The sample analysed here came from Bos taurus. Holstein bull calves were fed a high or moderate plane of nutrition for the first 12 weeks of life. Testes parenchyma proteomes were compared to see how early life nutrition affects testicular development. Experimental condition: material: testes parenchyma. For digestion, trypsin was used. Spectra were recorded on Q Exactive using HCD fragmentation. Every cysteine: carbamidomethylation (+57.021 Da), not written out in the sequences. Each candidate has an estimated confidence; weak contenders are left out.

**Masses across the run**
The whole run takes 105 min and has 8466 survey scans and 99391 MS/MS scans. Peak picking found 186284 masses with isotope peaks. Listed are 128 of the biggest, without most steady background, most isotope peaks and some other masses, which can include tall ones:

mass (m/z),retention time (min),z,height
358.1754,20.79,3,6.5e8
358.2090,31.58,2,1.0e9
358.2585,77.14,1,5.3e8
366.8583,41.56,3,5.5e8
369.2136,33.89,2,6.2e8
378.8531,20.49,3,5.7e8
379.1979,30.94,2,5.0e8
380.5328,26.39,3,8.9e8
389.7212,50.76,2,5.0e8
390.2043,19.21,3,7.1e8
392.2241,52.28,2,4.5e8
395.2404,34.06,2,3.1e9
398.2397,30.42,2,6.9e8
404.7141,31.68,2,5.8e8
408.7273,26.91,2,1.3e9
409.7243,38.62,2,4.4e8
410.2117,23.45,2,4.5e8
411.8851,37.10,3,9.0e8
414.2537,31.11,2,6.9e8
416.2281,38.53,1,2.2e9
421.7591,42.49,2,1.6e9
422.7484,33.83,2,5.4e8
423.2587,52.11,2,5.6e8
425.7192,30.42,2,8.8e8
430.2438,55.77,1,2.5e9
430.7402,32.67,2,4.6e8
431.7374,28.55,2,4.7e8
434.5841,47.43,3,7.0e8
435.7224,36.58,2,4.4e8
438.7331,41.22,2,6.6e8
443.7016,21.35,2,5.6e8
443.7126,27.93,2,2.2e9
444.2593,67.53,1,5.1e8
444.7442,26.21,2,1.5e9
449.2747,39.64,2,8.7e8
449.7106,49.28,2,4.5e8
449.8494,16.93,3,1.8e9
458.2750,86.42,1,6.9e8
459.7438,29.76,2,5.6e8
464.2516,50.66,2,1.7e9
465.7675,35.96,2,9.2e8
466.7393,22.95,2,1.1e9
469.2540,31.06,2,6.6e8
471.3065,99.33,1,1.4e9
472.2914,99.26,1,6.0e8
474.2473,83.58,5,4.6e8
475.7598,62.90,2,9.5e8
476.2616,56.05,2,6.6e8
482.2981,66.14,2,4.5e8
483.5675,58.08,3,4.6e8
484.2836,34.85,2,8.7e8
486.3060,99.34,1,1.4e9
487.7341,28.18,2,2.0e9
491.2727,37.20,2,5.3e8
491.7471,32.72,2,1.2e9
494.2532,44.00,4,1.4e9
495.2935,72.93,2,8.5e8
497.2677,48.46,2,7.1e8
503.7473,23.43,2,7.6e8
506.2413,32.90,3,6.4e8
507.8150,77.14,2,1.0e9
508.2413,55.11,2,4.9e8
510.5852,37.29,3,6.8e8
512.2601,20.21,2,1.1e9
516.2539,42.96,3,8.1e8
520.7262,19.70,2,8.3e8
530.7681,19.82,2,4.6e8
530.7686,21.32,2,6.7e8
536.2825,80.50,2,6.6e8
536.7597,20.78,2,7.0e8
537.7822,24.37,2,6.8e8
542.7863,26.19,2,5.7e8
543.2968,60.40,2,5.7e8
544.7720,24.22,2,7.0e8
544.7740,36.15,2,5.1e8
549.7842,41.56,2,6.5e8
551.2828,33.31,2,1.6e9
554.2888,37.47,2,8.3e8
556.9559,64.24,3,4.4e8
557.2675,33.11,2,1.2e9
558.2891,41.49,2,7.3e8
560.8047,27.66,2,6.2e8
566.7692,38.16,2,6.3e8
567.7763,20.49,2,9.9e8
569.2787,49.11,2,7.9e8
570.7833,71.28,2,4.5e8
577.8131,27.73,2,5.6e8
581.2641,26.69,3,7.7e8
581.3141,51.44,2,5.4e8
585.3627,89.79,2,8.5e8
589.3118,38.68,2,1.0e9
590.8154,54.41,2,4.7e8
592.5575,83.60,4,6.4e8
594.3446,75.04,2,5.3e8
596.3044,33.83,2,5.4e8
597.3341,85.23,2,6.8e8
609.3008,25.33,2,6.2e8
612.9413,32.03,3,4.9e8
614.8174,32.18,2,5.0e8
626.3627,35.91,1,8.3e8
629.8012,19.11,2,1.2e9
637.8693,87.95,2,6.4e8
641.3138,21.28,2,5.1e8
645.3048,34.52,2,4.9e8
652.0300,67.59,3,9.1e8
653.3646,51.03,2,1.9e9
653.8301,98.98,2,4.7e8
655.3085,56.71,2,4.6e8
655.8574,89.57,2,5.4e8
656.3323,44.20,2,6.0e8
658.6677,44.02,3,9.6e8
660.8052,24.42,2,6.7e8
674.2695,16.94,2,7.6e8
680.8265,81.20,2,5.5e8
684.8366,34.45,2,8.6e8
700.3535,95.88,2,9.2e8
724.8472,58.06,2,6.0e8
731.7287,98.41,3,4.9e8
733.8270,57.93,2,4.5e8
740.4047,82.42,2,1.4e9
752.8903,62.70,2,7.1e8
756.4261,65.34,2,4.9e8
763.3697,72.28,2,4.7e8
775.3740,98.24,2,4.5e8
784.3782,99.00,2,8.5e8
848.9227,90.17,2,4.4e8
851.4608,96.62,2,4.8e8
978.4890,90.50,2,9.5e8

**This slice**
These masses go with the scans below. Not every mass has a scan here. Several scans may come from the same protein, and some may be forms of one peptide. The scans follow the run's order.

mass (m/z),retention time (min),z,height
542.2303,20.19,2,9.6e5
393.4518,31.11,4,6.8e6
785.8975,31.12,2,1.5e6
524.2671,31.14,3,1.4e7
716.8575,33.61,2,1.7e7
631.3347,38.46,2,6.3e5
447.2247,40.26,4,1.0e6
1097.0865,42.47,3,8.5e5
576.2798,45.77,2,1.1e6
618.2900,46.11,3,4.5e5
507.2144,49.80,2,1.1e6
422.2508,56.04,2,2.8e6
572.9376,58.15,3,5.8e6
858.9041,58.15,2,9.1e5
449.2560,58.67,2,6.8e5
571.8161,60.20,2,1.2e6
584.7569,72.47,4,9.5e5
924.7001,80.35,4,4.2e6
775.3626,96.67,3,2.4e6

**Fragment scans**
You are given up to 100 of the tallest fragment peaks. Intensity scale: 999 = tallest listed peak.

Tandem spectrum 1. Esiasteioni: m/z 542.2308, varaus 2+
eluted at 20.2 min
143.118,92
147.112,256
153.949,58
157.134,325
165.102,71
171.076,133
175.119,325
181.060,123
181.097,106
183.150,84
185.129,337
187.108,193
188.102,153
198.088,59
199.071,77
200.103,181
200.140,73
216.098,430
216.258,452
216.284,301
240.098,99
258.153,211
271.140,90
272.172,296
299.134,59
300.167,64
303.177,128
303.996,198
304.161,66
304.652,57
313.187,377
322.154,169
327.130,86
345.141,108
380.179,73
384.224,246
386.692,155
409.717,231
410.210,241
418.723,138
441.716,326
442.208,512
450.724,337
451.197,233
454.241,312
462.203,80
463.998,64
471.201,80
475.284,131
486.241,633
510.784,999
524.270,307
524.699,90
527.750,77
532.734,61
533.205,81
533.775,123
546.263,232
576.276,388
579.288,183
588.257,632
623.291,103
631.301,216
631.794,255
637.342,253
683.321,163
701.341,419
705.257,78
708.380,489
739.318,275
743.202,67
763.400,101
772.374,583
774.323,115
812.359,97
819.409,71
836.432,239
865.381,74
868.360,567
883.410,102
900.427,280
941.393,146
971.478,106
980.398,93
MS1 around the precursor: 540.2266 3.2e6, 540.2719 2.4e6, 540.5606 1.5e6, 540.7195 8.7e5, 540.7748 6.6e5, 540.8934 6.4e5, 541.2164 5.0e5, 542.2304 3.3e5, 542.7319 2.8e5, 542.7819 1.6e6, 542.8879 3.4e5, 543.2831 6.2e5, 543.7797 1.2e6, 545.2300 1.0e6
Labelled peaks: y1 = 175.119; y2 = 304.161; y4 = 579.288; y5 = 739.318; y6 = 868.360; b2 = 216.098; b3 = 345.141; b2-H2O = 198.088; b2-NH3 = 199.071; b3-H2O = 327.130; a2 = 188.102
Best match: SQECFQER - 90%
Source protein: Disintegrin and metalloproteinase domain-containing protein 17 (ADAM17, A0AAA9SM15)

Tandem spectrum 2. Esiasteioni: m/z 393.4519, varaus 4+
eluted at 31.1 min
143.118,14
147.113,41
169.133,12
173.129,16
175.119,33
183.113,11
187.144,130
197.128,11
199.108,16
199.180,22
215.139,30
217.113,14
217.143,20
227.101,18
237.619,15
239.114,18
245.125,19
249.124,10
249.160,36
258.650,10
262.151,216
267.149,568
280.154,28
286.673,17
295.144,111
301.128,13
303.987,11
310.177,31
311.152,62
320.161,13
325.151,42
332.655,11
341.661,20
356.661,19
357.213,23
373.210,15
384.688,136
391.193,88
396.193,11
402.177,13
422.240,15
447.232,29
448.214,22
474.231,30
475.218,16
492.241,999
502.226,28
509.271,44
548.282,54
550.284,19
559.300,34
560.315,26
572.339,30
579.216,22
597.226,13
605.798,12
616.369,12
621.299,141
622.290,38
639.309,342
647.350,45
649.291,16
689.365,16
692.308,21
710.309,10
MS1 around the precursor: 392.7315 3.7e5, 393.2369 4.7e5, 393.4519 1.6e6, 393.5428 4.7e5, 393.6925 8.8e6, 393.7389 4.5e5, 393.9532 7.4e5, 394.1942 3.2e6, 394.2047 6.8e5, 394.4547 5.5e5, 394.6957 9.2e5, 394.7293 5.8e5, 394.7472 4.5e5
Labelled peaks: y1 = 147.113; y2 = 310.177; y3 = 447.232; y4 = 548.282; y5 = 647.350; y9(2+) = 550.284; b2 = 215.139; y10-NH3(2+) = 605.798; b2-H2O = 197.128; a2 = 187.144
Best match: TLEQHDSIVTHYK - 90%
Source protein: General vesicular transport factor p115 (USO1, P41541)

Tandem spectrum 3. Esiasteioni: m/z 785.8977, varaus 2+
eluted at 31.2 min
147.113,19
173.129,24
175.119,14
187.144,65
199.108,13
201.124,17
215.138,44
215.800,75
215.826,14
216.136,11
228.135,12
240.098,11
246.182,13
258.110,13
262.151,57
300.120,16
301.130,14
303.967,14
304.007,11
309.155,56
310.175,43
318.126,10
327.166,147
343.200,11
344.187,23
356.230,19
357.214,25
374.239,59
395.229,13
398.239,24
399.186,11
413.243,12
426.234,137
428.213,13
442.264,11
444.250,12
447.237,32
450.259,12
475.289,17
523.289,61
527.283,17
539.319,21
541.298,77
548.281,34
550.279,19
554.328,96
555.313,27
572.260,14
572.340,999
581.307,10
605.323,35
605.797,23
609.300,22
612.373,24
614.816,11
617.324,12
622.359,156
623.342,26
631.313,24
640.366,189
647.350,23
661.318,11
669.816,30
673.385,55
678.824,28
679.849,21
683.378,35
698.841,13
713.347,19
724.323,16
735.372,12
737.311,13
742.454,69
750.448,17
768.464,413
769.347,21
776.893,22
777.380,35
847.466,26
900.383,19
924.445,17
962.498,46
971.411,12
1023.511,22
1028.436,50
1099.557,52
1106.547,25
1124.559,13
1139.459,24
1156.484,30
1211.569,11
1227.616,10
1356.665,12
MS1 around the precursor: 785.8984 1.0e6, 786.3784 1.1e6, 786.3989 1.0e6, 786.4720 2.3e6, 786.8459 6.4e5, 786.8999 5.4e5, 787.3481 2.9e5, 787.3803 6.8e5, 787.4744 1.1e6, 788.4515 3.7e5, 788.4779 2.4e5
The same neutral mass as scan 2, in a different charge state and at about the same time. The peaks in common include scan 2's b2, y1, y2, y3, y4, y5 and y9(2+).
Labelled peaks: y1 = 147.113; y2 = 310.175; y3 = 447.237; y4 = 548.281; y5 = 647.350; y7 = 847.466; y8 = 962.498; y9 = 1099.557; y9(2+) = 550.279; y10 = 1227.616; y11 = 1356.665; y11(2+) = 678.824; y12(2+) = 735.372; b2 = 215.138; b3 = 344.187; b5 = 609.300; b6 = 724.323; b8 = 924.445; b9 = 1023.511; b10 = 1124.559; b11(2+) = 631.313; y10-NH3(2+) = 605.797; y11-H2O(2+) = 669.816; b10-H2O = 1106.547; a2 = 187.144; a5 = 581.307; parent-H2O(2+) = 776.893; parent-NH3(2+) = 777.380
Best match: TLEQHDSIVTHYK - 99%
Source protein: General vesicular transport factor p115 (USO1, P41541)

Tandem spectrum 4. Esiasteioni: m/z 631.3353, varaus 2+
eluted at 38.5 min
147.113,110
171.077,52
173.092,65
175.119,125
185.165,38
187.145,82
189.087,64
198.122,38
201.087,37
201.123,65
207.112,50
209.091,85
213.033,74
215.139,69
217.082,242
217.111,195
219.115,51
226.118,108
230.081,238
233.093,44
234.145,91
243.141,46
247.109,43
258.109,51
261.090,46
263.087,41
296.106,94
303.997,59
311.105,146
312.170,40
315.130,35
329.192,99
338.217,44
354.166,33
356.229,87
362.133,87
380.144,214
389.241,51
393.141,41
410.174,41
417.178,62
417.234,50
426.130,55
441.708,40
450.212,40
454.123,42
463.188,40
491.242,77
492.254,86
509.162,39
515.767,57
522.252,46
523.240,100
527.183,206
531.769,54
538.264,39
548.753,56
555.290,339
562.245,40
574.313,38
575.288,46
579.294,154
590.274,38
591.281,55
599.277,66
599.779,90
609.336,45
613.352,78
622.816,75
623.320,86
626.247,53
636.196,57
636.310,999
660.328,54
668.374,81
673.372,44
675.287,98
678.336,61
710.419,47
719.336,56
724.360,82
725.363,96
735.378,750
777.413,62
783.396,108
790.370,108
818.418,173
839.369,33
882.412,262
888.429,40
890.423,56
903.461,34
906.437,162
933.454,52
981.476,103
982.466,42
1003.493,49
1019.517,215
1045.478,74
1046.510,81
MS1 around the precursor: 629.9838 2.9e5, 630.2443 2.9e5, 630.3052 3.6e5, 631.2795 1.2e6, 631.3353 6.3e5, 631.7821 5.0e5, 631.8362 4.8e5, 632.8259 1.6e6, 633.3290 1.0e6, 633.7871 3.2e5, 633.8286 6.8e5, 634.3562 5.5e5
Labelled peaks: y1 = 147.113; y2 = 234.145; y4 = 450.212; y6 = 678.336; y7 = 777.413; y8 = 906.437; y9 = 1019.517; y10(2+) = 574.313; b2 = 243.141; b3 = 356.229; y6-H2O = 660.328; y8-H2O = 888.429; b2-NH3 = 226.118; b3-H2O = 338.217; parent-NH3(2+) = 622.816; parent-NH3(2+) iso1 = 623.320
Best match: NKLEVDITDSK - 90%
Source protein: General vesicular transport factor p115 (USO1, P41541)
Likely also present: TDYM(ox)VGSYGPR, 2+, precursor 631.28. Ions: y1 = 175.119; b2 = 217.082; y3 = 329.192; b3 = 380.144; y4 = 492.254; b4 = 527.183; b5 = 626.247; y6 = 636.310; y7 = 735.378; y8 = 882.412; y9 = 1045.478

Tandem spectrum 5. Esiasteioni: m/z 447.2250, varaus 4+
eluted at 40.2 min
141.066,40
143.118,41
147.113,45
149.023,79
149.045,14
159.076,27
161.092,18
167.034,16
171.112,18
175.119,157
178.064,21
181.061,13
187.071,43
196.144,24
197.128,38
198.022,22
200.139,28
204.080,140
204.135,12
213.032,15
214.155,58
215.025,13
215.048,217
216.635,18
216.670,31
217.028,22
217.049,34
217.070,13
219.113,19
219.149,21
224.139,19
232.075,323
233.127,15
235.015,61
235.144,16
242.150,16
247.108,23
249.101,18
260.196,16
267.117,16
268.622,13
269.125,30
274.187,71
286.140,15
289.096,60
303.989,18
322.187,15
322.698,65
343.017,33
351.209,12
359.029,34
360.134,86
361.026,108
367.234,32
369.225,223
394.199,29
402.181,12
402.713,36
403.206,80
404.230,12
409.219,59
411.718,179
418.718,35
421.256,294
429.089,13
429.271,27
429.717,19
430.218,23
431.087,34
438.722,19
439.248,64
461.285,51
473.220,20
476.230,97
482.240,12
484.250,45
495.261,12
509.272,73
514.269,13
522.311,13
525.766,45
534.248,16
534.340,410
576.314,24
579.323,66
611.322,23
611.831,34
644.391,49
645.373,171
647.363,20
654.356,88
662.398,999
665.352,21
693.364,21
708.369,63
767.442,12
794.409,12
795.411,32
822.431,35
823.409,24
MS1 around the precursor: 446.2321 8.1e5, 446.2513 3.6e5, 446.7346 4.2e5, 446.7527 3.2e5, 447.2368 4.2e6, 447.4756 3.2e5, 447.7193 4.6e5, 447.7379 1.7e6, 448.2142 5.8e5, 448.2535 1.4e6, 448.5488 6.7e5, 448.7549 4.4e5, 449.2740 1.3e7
Labelled peaks: y1 = 147.113; y2 = 260.196; y8(2+) = 461.285; y10(2+) = 576.314; y11(2+) = 611.831; y12(2+) = 693.364; a2 = 161.092
Best match: TSDPYADDPIRHSALK - 90%
Source protein: Sulfite oxidase, mitochondrial (SUOX, Q3MHX0)
Likely also present: ACQIFVR, 2+, precursor 447.24. Ions: y1 = 175.119; b2 = 232.075; y2 = 274.187; b3 = 360.134; y3 = 421.256; b4 = 473.220; y4 = 534.340; y5 = 662.398; y6 = 822.431

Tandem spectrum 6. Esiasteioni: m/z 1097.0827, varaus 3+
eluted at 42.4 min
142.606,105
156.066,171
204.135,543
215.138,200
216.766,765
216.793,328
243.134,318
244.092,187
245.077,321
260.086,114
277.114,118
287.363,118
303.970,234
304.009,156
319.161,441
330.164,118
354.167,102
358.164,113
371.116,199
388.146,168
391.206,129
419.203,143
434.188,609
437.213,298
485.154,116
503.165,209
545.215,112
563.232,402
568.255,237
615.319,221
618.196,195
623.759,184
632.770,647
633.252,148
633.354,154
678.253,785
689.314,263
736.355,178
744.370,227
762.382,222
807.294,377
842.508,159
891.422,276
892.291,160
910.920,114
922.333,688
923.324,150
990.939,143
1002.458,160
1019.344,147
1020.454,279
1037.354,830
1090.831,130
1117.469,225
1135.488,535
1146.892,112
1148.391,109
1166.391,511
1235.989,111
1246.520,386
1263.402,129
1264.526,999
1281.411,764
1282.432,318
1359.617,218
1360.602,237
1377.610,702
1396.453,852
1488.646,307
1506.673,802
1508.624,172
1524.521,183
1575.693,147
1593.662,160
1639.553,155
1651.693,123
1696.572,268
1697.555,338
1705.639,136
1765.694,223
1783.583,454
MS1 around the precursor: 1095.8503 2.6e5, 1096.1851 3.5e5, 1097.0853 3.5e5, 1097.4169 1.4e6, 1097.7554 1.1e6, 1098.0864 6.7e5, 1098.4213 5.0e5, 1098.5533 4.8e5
Labelled peaks: y2 = 204.135; y3 = 319.161; y4 = 434.188; y5 = 563.232; y6 = 678.253; y7 = 807.294; y8 = 922.333; y9 = 1037.354; y10 = 1166.391; y11 = 1281.411; y12 = 1396.453; y13 = 1524.521; y14 = 1639.553; y15 = 1696.572; y16 = 1783.583; y16(2+) = 892.291; b2 = 243.134; b4 = 437.213; b7 = 762.382; b8 = 891.422; b9 = 1020.454; b10 = 1135.488; b10(2+) = 568.255; b11 = 1264.526; b11(2+) = 632.770; b12 = 1377.610; b12(2+) = 689.314; b13 = 1506.673; b14 = 1593.662; y5-H2O = 545.215; y9-H2O = 1019.344; y10-H2O = 1148.391; y11-H2O = 1263.402; b4-H2O = 419.203; b6-H2O = 615.319; b7-H2O = 744.370; b9-H2O = 1002.458; b10-H2O = 1117.469; b11-H2O = 1246.520; b11-H2O(2+) = 623.759; b12-H2O = 1359.617; b13-H2O = 1488.646; b14-H2O = 1575.693; a2 = 215.138; int(DQ) = 244.092; int(ED) = 245.077; int(SGD) = 260.086; int(LES) = 330.164; int(SGDQ) = 388.146; int(GHPV) = 391.206; int(EEED) = 503.165
Best match: ELGHPVEEEDELESGDQDDEDDEDEDDGK - 99%
Source protein: General vesicular transport factor p115 (USO1, P41541)

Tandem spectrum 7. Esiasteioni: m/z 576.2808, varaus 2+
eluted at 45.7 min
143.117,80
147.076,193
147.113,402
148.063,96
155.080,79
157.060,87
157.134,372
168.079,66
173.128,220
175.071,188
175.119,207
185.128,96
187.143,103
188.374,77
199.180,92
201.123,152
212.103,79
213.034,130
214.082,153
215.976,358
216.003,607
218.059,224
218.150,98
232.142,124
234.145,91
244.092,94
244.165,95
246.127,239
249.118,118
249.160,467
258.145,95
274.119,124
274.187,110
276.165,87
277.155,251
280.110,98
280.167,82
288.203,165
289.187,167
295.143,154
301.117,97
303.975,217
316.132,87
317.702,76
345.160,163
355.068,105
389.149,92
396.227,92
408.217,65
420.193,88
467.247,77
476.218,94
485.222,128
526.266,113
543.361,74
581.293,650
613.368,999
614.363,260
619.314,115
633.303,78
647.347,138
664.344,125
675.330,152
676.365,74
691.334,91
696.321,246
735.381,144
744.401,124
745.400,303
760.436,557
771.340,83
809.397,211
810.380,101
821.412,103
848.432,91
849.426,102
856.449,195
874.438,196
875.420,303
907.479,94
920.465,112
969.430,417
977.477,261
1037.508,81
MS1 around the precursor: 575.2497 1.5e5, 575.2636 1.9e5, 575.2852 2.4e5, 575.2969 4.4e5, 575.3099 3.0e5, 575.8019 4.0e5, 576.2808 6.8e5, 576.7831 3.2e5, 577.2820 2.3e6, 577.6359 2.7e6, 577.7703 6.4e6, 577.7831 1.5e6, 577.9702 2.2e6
Labelled peaks: y1 = 147.113; y2 = 218.150; y3 = 289.187; y6 = 613.368; y7 = 760.436; y8 = 920.465; b2 = 175.071; y2-NH3 = 201.123; b2-H2O = 157.060; b3-H2O = 214.082; a2 = 147.076; int(PNIA) = 396.227
Best match: SSGCFPNIAAK - 99%
Source protein: FUBP3 protein (FUBP3, A6QP83)

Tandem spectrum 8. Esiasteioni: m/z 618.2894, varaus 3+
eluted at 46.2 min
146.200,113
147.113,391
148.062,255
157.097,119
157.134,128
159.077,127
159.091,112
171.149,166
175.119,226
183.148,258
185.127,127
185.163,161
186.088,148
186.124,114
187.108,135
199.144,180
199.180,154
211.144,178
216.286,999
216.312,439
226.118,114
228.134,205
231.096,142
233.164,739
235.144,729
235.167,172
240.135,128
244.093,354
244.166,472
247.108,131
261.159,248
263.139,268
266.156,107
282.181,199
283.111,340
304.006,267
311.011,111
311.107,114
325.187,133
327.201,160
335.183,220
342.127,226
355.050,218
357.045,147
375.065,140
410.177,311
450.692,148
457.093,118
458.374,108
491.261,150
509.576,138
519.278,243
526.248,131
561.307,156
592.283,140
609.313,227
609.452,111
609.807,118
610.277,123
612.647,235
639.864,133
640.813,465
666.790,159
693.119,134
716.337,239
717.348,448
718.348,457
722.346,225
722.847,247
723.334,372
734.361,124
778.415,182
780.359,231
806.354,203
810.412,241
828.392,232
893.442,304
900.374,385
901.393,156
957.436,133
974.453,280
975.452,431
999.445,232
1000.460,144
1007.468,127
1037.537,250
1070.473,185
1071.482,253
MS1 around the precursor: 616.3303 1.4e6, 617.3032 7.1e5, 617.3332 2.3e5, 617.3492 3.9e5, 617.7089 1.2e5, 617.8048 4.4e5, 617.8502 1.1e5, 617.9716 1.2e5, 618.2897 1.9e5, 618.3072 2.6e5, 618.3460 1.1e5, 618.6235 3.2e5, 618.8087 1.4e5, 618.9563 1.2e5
Labelled peaks: y1 = 147.113; y2 = 261.159; y8 = 900.374; y8(2+) = 450.692; y9 = 999.445; y10 = 1070.473; y11(2+) = 592.283; y12(2+) = 640.813; y13(2+) = 722.346; b2 = 263.139; b3 = 410.177; a2 = 235.144; y13(2+) iso1 = 722.847
Best match: YVM(ox)YPIAVSGDHENNK - 99%
Source protein: Disintegrin and metalloproteinase domain-containing protein 17 (ADAM17, A0AAA9SM15)

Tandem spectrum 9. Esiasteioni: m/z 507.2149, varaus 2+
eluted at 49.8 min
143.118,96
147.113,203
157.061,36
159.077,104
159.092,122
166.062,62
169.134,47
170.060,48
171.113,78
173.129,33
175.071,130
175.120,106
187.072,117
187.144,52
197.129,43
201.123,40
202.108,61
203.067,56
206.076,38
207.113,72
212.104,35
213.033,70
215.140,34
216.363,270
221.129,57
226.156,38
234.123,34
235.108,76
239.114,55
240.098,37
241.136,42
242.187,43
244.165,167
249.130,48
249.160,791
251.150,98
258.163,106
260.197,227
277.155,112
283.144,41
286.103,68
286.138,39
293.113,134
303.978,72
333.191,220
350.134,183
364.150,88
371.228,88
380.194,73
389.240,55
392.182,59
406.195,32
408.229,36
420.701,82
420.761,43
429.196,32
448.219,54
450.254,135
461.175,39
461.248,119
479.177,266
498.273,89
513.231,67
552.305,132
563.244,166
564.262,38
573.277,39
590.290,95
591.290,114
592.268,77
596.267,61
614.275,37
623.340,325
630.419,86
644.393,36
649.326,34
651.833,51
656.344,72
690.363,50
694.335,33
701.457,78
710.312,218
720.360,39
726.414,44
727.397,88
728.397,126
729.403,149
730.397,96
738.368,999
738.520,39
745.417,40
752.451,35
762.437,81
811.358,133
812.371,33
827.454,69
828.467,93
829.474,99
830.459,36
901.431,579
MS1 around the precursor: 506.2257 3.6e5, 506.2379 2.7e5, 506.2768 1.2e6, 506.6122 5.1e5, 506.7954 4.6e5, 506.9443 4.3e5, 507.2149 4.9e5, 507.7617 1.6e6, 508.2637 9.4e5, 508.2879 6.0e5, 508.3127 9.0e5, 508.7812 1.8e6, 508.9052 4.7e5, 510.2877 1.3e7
Labelled peaks: y1 = 147.113; y2 = 333.191; y3 = 448.219; y4 = 563.244; y5 = 710.312; y6 = 811.358; b2 = 203.067; b3-H2O = 286.103; a2 = 175.071; imm(W) = 159.092
Best match: DSTFDDWK - 90%
Source protein: Cytochrome c oxidase assembly protein COX16 homolog, mitochondrial (COX16, Q2NKS2)
Likely also present: LYDAYELK, 2+, precursor 507.76. Ions: y2 = 260.197; b2 = 277.155; y3 = 389.240; b3 = 392.182; y4 = 552.305; y5 = 623.340; y6 = 738.368; y7 = 901.431

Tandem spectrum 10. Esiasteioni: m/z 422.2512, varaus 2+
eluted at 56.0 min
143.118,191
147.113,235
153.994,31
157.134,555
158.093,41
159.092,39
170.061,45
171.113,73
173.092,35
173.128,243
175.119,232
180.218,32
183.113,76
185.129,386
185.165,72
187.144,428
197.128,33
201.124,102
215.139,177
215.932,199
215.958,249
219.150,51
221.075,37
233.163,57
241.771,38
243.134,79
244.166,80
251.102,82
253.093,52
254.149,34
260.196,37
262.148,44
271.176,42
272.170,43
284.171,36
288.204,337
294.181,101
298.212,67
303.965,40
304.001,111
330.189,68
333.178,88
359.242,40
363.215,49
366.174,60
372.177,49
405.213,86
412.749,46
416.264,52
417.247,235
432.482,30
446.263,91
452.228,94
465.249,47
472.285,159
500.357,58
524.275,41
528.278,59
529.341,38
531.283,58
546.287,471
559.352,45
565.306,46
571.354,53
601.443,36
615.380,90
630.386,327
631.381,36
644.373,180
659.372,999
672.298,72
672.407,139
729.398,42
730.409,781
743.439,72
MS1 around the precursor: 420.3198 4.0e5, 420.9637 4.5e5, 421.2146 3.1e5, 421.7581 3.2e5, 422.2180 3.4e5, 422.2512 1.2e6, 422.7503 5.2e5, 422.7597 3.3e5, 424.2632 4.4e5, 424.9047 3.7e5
Labelled peaks: y1 = 175.119; y2 = 288.204; y3 = 417.247; y4 = 546.287; y5 = 659.372; y5(2+) = 330.189; y6 = 730.409; b2 = 185.129; b3 = 298.212; y1-NH3 = 158.093; y2-NH3 = 271.176; y4-H2O = 528.278; a2 = 157.134; int(IE-CO) = 215.139; int(IE) = 243.134; int(IEE) = 372.177
Best match: IAIEEIR - 65%; LALEELR - 35%
The sequence fits with Ile and with Leu.
Source protein: Acyl-CoA dehydrogenase family member 11 (ACAD11, Q0P5G8)

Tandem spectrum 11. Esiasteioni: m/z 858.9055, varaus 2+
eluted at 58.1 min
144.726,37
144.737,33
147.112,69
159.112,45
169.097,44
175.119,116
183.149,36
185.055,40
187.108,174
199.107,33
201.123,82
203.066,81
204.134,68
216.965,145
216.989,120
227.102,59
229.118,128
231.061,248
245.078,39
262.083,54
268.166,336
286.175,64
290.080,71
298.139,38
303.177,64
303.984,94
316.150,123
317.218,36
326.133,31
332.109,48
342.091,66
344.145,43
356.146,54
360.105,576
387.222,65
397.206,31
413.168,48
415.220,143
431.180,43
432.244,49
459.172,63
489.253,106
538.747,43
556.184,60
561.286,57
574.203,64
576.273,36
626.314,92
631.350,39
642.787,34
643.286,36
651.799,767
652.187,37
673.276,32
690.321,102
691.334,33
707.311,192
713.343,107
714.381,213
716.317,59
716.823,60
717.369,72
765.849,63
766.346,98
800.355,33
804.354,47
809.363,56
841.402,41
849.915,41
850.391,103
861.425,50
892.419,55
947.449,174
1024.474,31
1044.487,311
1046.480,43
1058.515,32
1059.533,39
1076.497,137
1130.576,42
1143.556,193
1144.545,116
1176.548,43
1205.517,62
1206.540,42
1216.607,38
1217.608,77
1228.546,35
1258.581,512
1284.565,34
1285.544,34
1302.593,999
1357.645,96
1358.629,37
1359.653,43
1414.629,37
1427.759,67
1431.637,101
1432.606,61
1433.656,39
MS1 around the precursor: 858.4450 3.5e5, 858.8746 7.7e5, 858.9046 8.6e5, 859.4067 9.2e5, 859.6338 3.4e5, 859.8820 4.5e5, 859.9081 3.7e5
Labelled peaks: y1 = 175.119; y2 = 303.177; y3 = 489.253; y4 = 626.314; y5 = 713.343; y7 = 947.449; y8 = 1076.497; y8(2+) = 538.747; y9 = 1205.517; y10 = 1302.593; y10(2+) = 651.799; y11 = 1431.637; y11(2+) = 716.317; y12(2+) = 765.849; y13(2+) = 809.363; b2 = 187.108; b3 = 286.175; b4 = 415.220; b11 = 1228.546; b12 = 1414.629; y10-H2O = 1284.565; y10-NH3 = 1285.544; y10-H2O(2+) = 642.787; y10-NH3(2+) = 643.286; y11-H2O(2+) = 707.311; y13-H2O(2+) = 800.355; b2-H2O = 169.097; b3-H2O = 268.166; b4-H2O = 397.206; a2 = 159.112; a4 = 387.222; parent-NH3(2+) = 850.391; int(EP-CO) = 199.107; int(VE-CO) = 201.123; int(EP) = 227.102; int(VE) = 229.118; int(SVE-H2O) = 298.139; int(SVE) = 316.150; int(EPE) = 356.146; y11(2+) iso1 = 716.823; y12(2+) iso1 = 766.346
Best match: VSVEPEESFSHWQR - 99%
Source protein: Sulfite oxidase, mitochondrial (SUOX, Q3MHX0)

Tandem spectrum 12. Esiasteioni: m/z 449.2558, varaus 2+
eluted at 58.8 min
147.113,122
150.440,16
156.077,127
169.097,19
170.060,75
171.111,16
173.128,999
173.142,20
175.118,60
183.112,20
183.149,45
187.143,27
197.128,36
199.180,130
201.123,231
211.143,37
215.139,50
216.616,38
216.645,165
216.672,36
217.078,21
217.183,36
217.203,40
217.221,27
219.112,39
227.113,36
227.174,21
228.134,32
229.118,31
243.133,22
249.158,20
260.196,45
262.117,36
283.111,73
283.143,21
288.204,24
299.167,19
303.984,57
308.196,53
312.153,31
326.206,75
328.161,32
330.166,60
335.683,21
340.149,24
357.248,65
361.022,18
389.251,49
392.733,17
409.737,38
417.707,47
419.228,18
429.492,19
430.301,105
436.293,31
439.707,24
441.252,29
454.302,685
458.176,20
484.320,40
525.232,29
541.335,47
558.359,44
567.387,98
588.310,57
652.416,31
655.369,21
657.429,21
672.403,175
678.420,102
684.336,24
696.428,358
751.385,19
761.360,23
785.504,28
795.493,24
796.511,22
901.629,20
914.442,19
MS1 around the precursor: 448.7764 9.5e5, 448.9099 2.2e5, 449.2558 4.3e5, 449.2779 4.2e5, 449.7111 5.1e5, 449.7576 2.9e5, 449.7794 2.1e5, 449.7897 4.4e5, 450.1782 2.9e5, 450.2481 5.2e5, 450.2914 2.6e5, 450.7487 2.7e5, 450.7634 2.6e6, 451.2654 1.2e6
Labelled peaks: y1 = 147.113; y2 = 260.196; y4 = 430.301; y5 = 558.359; y6 = 657.429; b3 = 340.149; b5 = 525.232; b7 = 751.385; y5-NH3 = 541.335; a3 = 312.153
Best match: (pyro)-QEVQGLIK - 90%
Source protein: DPYSL3 protein (DPYSL3, A7MBI5)
Likely also present: TVELPPLK, 2+, precursor 448.78. Ions: b2 = 201.123; b3 = 330.166; y3 = 357.248; y4 = 454.302; y5 = 567.387; y6 = 696.428; y7 = 795.493

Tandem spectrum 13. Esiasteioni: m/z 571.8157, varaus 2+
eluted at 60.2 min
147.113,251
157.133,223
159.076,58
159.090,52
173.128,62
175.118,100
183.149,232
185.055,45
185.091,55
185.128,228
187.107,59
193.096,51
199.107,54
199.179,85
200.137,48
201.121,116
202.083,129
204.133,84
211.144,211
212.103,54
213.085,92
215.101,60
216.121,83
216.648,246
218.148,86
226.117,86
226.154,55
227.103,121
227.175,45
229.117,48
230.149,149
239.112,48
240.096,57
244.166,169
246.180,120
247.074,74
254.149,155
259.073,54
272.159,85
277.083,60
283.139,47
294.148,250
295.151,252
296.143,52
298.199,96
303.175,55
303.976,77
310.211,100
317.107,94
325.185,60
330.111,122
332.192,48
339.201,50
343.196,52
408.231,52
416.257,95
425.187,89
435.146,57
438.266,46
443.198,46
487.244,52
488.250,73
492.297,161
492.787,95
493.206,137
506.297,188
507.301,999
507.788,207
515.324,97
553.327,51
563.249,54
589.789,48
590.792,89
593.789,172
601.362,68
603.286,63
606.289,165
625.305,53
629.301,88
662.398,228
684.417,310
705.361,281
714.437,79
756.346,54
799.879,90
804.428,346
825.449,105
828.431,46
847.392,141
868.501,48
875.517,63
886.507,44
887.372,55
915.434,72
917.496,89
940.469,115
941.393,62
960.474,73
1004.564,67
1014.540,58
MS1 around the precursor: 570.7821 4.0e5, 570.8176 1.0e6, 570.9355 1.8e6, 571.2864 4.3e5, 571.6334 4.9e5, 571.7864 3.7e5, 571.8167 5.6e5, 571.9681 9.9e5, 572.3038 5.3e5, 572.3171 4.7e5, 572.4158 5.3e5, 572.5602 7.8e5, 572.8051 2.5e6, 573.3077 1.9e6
Labelled peaks: y1 = 147.113; y2 = 204.133; y4 = 493.206; y5 = 606.289; y6 = 705.361; y7 = 804.428; y8 = 917.496; y9(2+) = 507.788; b3 = 226.117; b4 = 339.201; b5 = 438.266; y2-NH3 = 187.107
Best match: GAPLVVICQ(deam)GK - 98%
Source protein: DPYSL3 protein (DPYSL3, A7MBI5)

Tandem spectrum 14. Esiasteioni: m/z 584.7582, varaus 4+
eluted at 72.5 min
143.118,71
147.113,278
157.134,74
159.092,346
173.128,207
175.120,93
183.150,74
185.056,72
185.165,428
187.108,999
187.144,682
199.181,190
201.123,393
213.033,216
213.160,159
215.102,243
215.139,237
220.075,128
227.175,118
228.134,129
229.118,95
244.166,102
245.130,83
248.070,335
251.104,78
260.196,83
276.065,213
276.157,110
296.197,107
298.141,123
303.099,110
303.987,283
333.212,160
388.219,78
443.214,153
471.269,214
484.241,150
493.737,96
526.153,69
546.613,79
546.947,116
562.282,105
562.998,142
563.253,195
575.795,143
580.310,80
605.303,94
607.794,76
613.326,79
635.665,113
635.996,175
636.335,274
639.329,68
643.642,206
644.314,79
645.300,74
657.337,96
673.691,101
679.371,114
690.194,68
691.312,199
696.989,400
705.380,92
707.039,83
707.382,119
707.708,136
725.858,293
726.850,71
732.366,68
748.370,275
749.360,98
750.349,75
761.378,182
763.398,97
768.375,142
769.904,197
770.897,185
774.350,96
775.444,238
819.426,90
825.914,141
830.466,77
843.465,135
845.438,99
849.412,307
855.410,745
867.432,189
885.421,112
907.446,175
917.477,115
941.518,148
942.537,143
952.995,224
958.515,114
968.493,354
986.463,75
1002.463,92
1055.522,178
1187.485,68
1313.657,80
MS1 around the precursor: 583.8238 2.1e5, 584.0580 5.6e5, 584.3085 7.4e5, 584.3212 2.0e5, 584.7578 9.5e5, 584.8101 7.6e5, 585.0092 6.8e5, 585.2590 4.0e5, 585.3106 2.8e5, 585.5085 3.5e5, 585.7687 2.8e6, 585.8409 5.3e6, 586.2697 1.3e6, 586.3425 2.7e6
Labelled peaks: y1 = 147.113; y3 = 333.212; y5 = 562.282; y6 = 748.370; y7 = 885.421; y7(2+) = 443.214; y8 = 986.463; y8(2+) = 493.737; y10(2+) = 607.794; y11 = 1313.657; y11(2+) = 657.337; y12(2+) = 725.858; y12(3+) = 484.241; y14(2+) = 825.914; y15(2+) = 907.446; y15(3+) = 605.303; y16(3+) = 643.642; y17(3+) = 696.989; y18(4+) = 562.998; b2 = 248.070; a2 = 220.075; imm(W) = 159.092; y18(4+) iso1 = 563.253
Best match: SCCDYSLHVDITHWNDSVK - 99%
Source protein: DPYSL3 protein (DPYSL3, A7MBI5)

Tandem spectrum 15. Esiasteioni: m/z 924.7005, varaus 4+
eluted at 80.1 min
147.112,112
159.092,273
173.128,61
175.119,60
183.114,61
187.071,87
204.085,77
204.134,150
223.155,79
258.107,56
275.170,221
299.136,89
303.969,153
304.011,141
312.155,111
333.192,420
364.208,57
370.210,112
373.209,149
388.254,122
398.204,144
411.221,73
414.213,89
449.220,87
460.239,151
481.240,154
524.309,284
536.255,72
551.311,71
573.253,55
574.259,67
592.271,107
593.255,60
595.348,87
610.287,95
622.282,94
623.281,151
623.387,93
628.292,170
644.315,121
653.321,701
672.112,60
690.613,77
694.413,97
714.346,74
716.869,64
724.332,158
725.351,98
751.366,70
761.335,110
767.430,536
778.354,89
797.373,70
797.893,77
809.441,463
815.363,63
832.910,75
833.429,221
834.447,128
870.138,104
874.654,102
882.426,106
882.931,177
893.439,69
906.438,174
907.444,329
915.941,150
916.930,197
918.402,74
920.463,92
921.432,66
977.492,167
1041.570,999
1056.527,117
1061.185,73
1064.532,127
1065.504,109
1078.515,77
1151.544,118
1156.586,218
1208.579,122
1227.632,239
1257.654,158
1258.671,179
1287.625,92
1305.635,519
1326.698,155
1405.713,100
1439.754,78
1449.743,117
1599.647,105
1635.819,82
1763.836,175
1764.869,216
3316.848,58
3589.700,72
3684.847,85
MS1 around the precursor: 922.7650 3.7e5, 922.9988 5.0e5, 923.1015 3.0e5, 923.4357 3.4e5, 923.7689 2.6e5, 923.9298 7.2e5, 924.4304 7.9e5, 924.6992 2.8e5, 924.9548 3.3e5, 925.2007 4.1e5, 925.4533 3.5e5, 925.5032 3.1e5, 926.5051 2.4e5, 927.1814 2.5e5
Labelled peaks: none
Best match: unknown

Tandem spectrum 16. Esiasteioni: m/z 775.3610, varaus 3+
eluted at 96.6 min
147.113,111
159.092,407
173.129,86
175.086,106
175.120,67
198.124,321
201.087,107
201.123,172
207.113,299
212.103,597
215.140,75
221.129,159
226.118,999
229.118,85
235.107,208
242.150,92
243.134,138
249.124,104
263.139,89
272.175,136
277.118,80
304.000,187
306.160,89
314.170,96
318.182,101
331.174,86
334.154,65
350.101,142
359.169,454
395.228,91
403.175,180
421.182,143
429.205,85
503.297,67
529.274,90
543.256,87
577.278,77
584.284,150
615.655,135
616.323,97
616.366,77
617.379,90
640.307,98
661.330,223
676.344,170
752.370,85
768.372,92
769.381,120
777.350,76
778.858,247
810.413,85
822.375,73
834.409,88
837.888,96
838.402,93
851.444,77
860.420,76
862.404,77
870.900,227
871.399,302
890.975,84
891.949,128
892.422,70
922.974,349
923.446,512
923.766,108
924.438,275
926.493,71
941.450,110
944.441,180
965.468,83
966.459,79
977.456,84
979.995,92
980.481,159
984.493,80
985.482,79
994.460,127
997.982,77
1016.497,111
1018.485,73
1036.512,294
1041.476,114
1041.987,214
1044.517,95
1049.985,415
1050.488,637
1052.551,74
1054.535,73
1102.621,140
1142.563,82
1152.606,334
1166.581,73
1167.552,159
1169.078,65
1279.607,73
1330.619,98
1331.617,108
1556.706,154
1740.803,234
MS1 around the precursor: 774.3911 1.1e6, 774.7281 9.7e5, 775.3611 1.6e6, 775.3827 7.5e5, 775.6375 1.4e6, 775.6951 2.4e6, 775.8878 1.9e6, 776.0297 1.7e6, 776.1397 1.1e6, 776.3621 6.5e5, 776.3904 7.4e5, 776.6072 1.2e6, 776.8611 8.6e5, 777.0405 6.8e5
Labelled peaks: y1 = 147.113; y3 = 395.228; y5 = 661.330; y5(2+) = 331.174; y8 = 1036.512; y9 = 1167.552; y10 = 1330.619; y12 = 1556.706; y12(2+) = 778.858; y13(2+) = 822.375; y14 = 1740.803; y14(2+) = 870.900; y15(2+) = 944.441; y17(2+) = 1049.985; b2 = 226.118; b5 = 584.284; b7 = 768.372; b9 = 994.460; y8-H2O = 1018.485; y17-NH3(2+) = 1041.476; a2 = 198.124; int(PNF) = 359.169; int(PNFPS) = 543.256; int(PNFPSP) = 640.307; y14(2+) iso1 = 871.399; y17(2+) iso1 = 1050.488; y10 iso1 = 1331.617
Best match: PQPNFPSPEYMIFDHEFTK - 99%
Source protein: General vesicular transport factor p115 (USO1, P41541)

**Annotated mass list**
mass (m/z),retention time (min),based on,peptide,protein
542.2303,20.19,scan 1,SQECFQER,ADAM17
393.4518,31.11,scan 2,TLEQHDSIVTHYK,USO1
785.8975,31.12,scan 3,TLEQHDSIVTHYK,USO1
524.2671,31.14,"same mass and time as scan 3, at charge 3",TLEQHDSIVTHYK,USO1
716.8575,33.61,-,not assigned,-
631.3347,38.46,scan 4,NKLEVDITDSK,USO1
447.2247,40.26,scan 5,TSDPYADDPIRHSALK,SUOX
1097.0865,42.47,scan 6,ELGHPVEEEDELESGDQDDEDDEDEDDGK,USO1
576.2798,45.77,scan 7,SSGCFPNIAAK,FUBP3
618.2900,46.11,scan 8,YVM(ox)YPIAVSGDHENNK,ADAM17
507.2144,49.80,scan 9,DSTFDDWK,COX16
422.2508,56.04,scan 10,IAIEEIR (I or L uncertain),ACAD11
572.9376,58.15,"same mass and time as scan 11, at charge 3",VSVEPEESFSHWQR,SUOX
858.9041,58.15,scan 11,VSVEPEESFSHWQR,SUOX
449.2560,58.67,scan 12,(pyro)-QEVQGLIK,DPYSL3
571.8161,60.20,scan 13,GAPLVVICQ(deam)GK,DPYSL3
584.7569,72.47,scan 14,SCCDYSLHVDITHWNDSVK,DPYSL3
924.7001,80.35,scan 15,not assigned,-
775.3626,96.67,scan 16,PQPNFPSPEYMIFDHEFTK,USO1

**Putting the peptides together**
- Scans 1 and 8: 2 peptides of Disintegrin and metalloproteinase domain-containing protein 17 (ADAM17, A0AAA9SM15). These scans cover residues 431-446 and 464-471 of its 825 residues.
- Scans 2, 3, 4, 6 and 16: 4 peptides of General vesicular transport factor p115 (USO1, P41541). These scans cover residues 597-615, 644-656, 892-902 and 928-956 of its 961 residues.
- Scans 5 and 11: 2 peptides of Sulfite oxidase, mitochondrial (SUOX, Q3MHX0). These scans cover residues 174-189 and 386-399 of its 547 residues.
- Scans 12, 13 and 14: 3 peptides of DPYSL3 protein (DPYSL3, A7MBI5). These scans cover residues 245-271 and 555-565 of its 684 residues.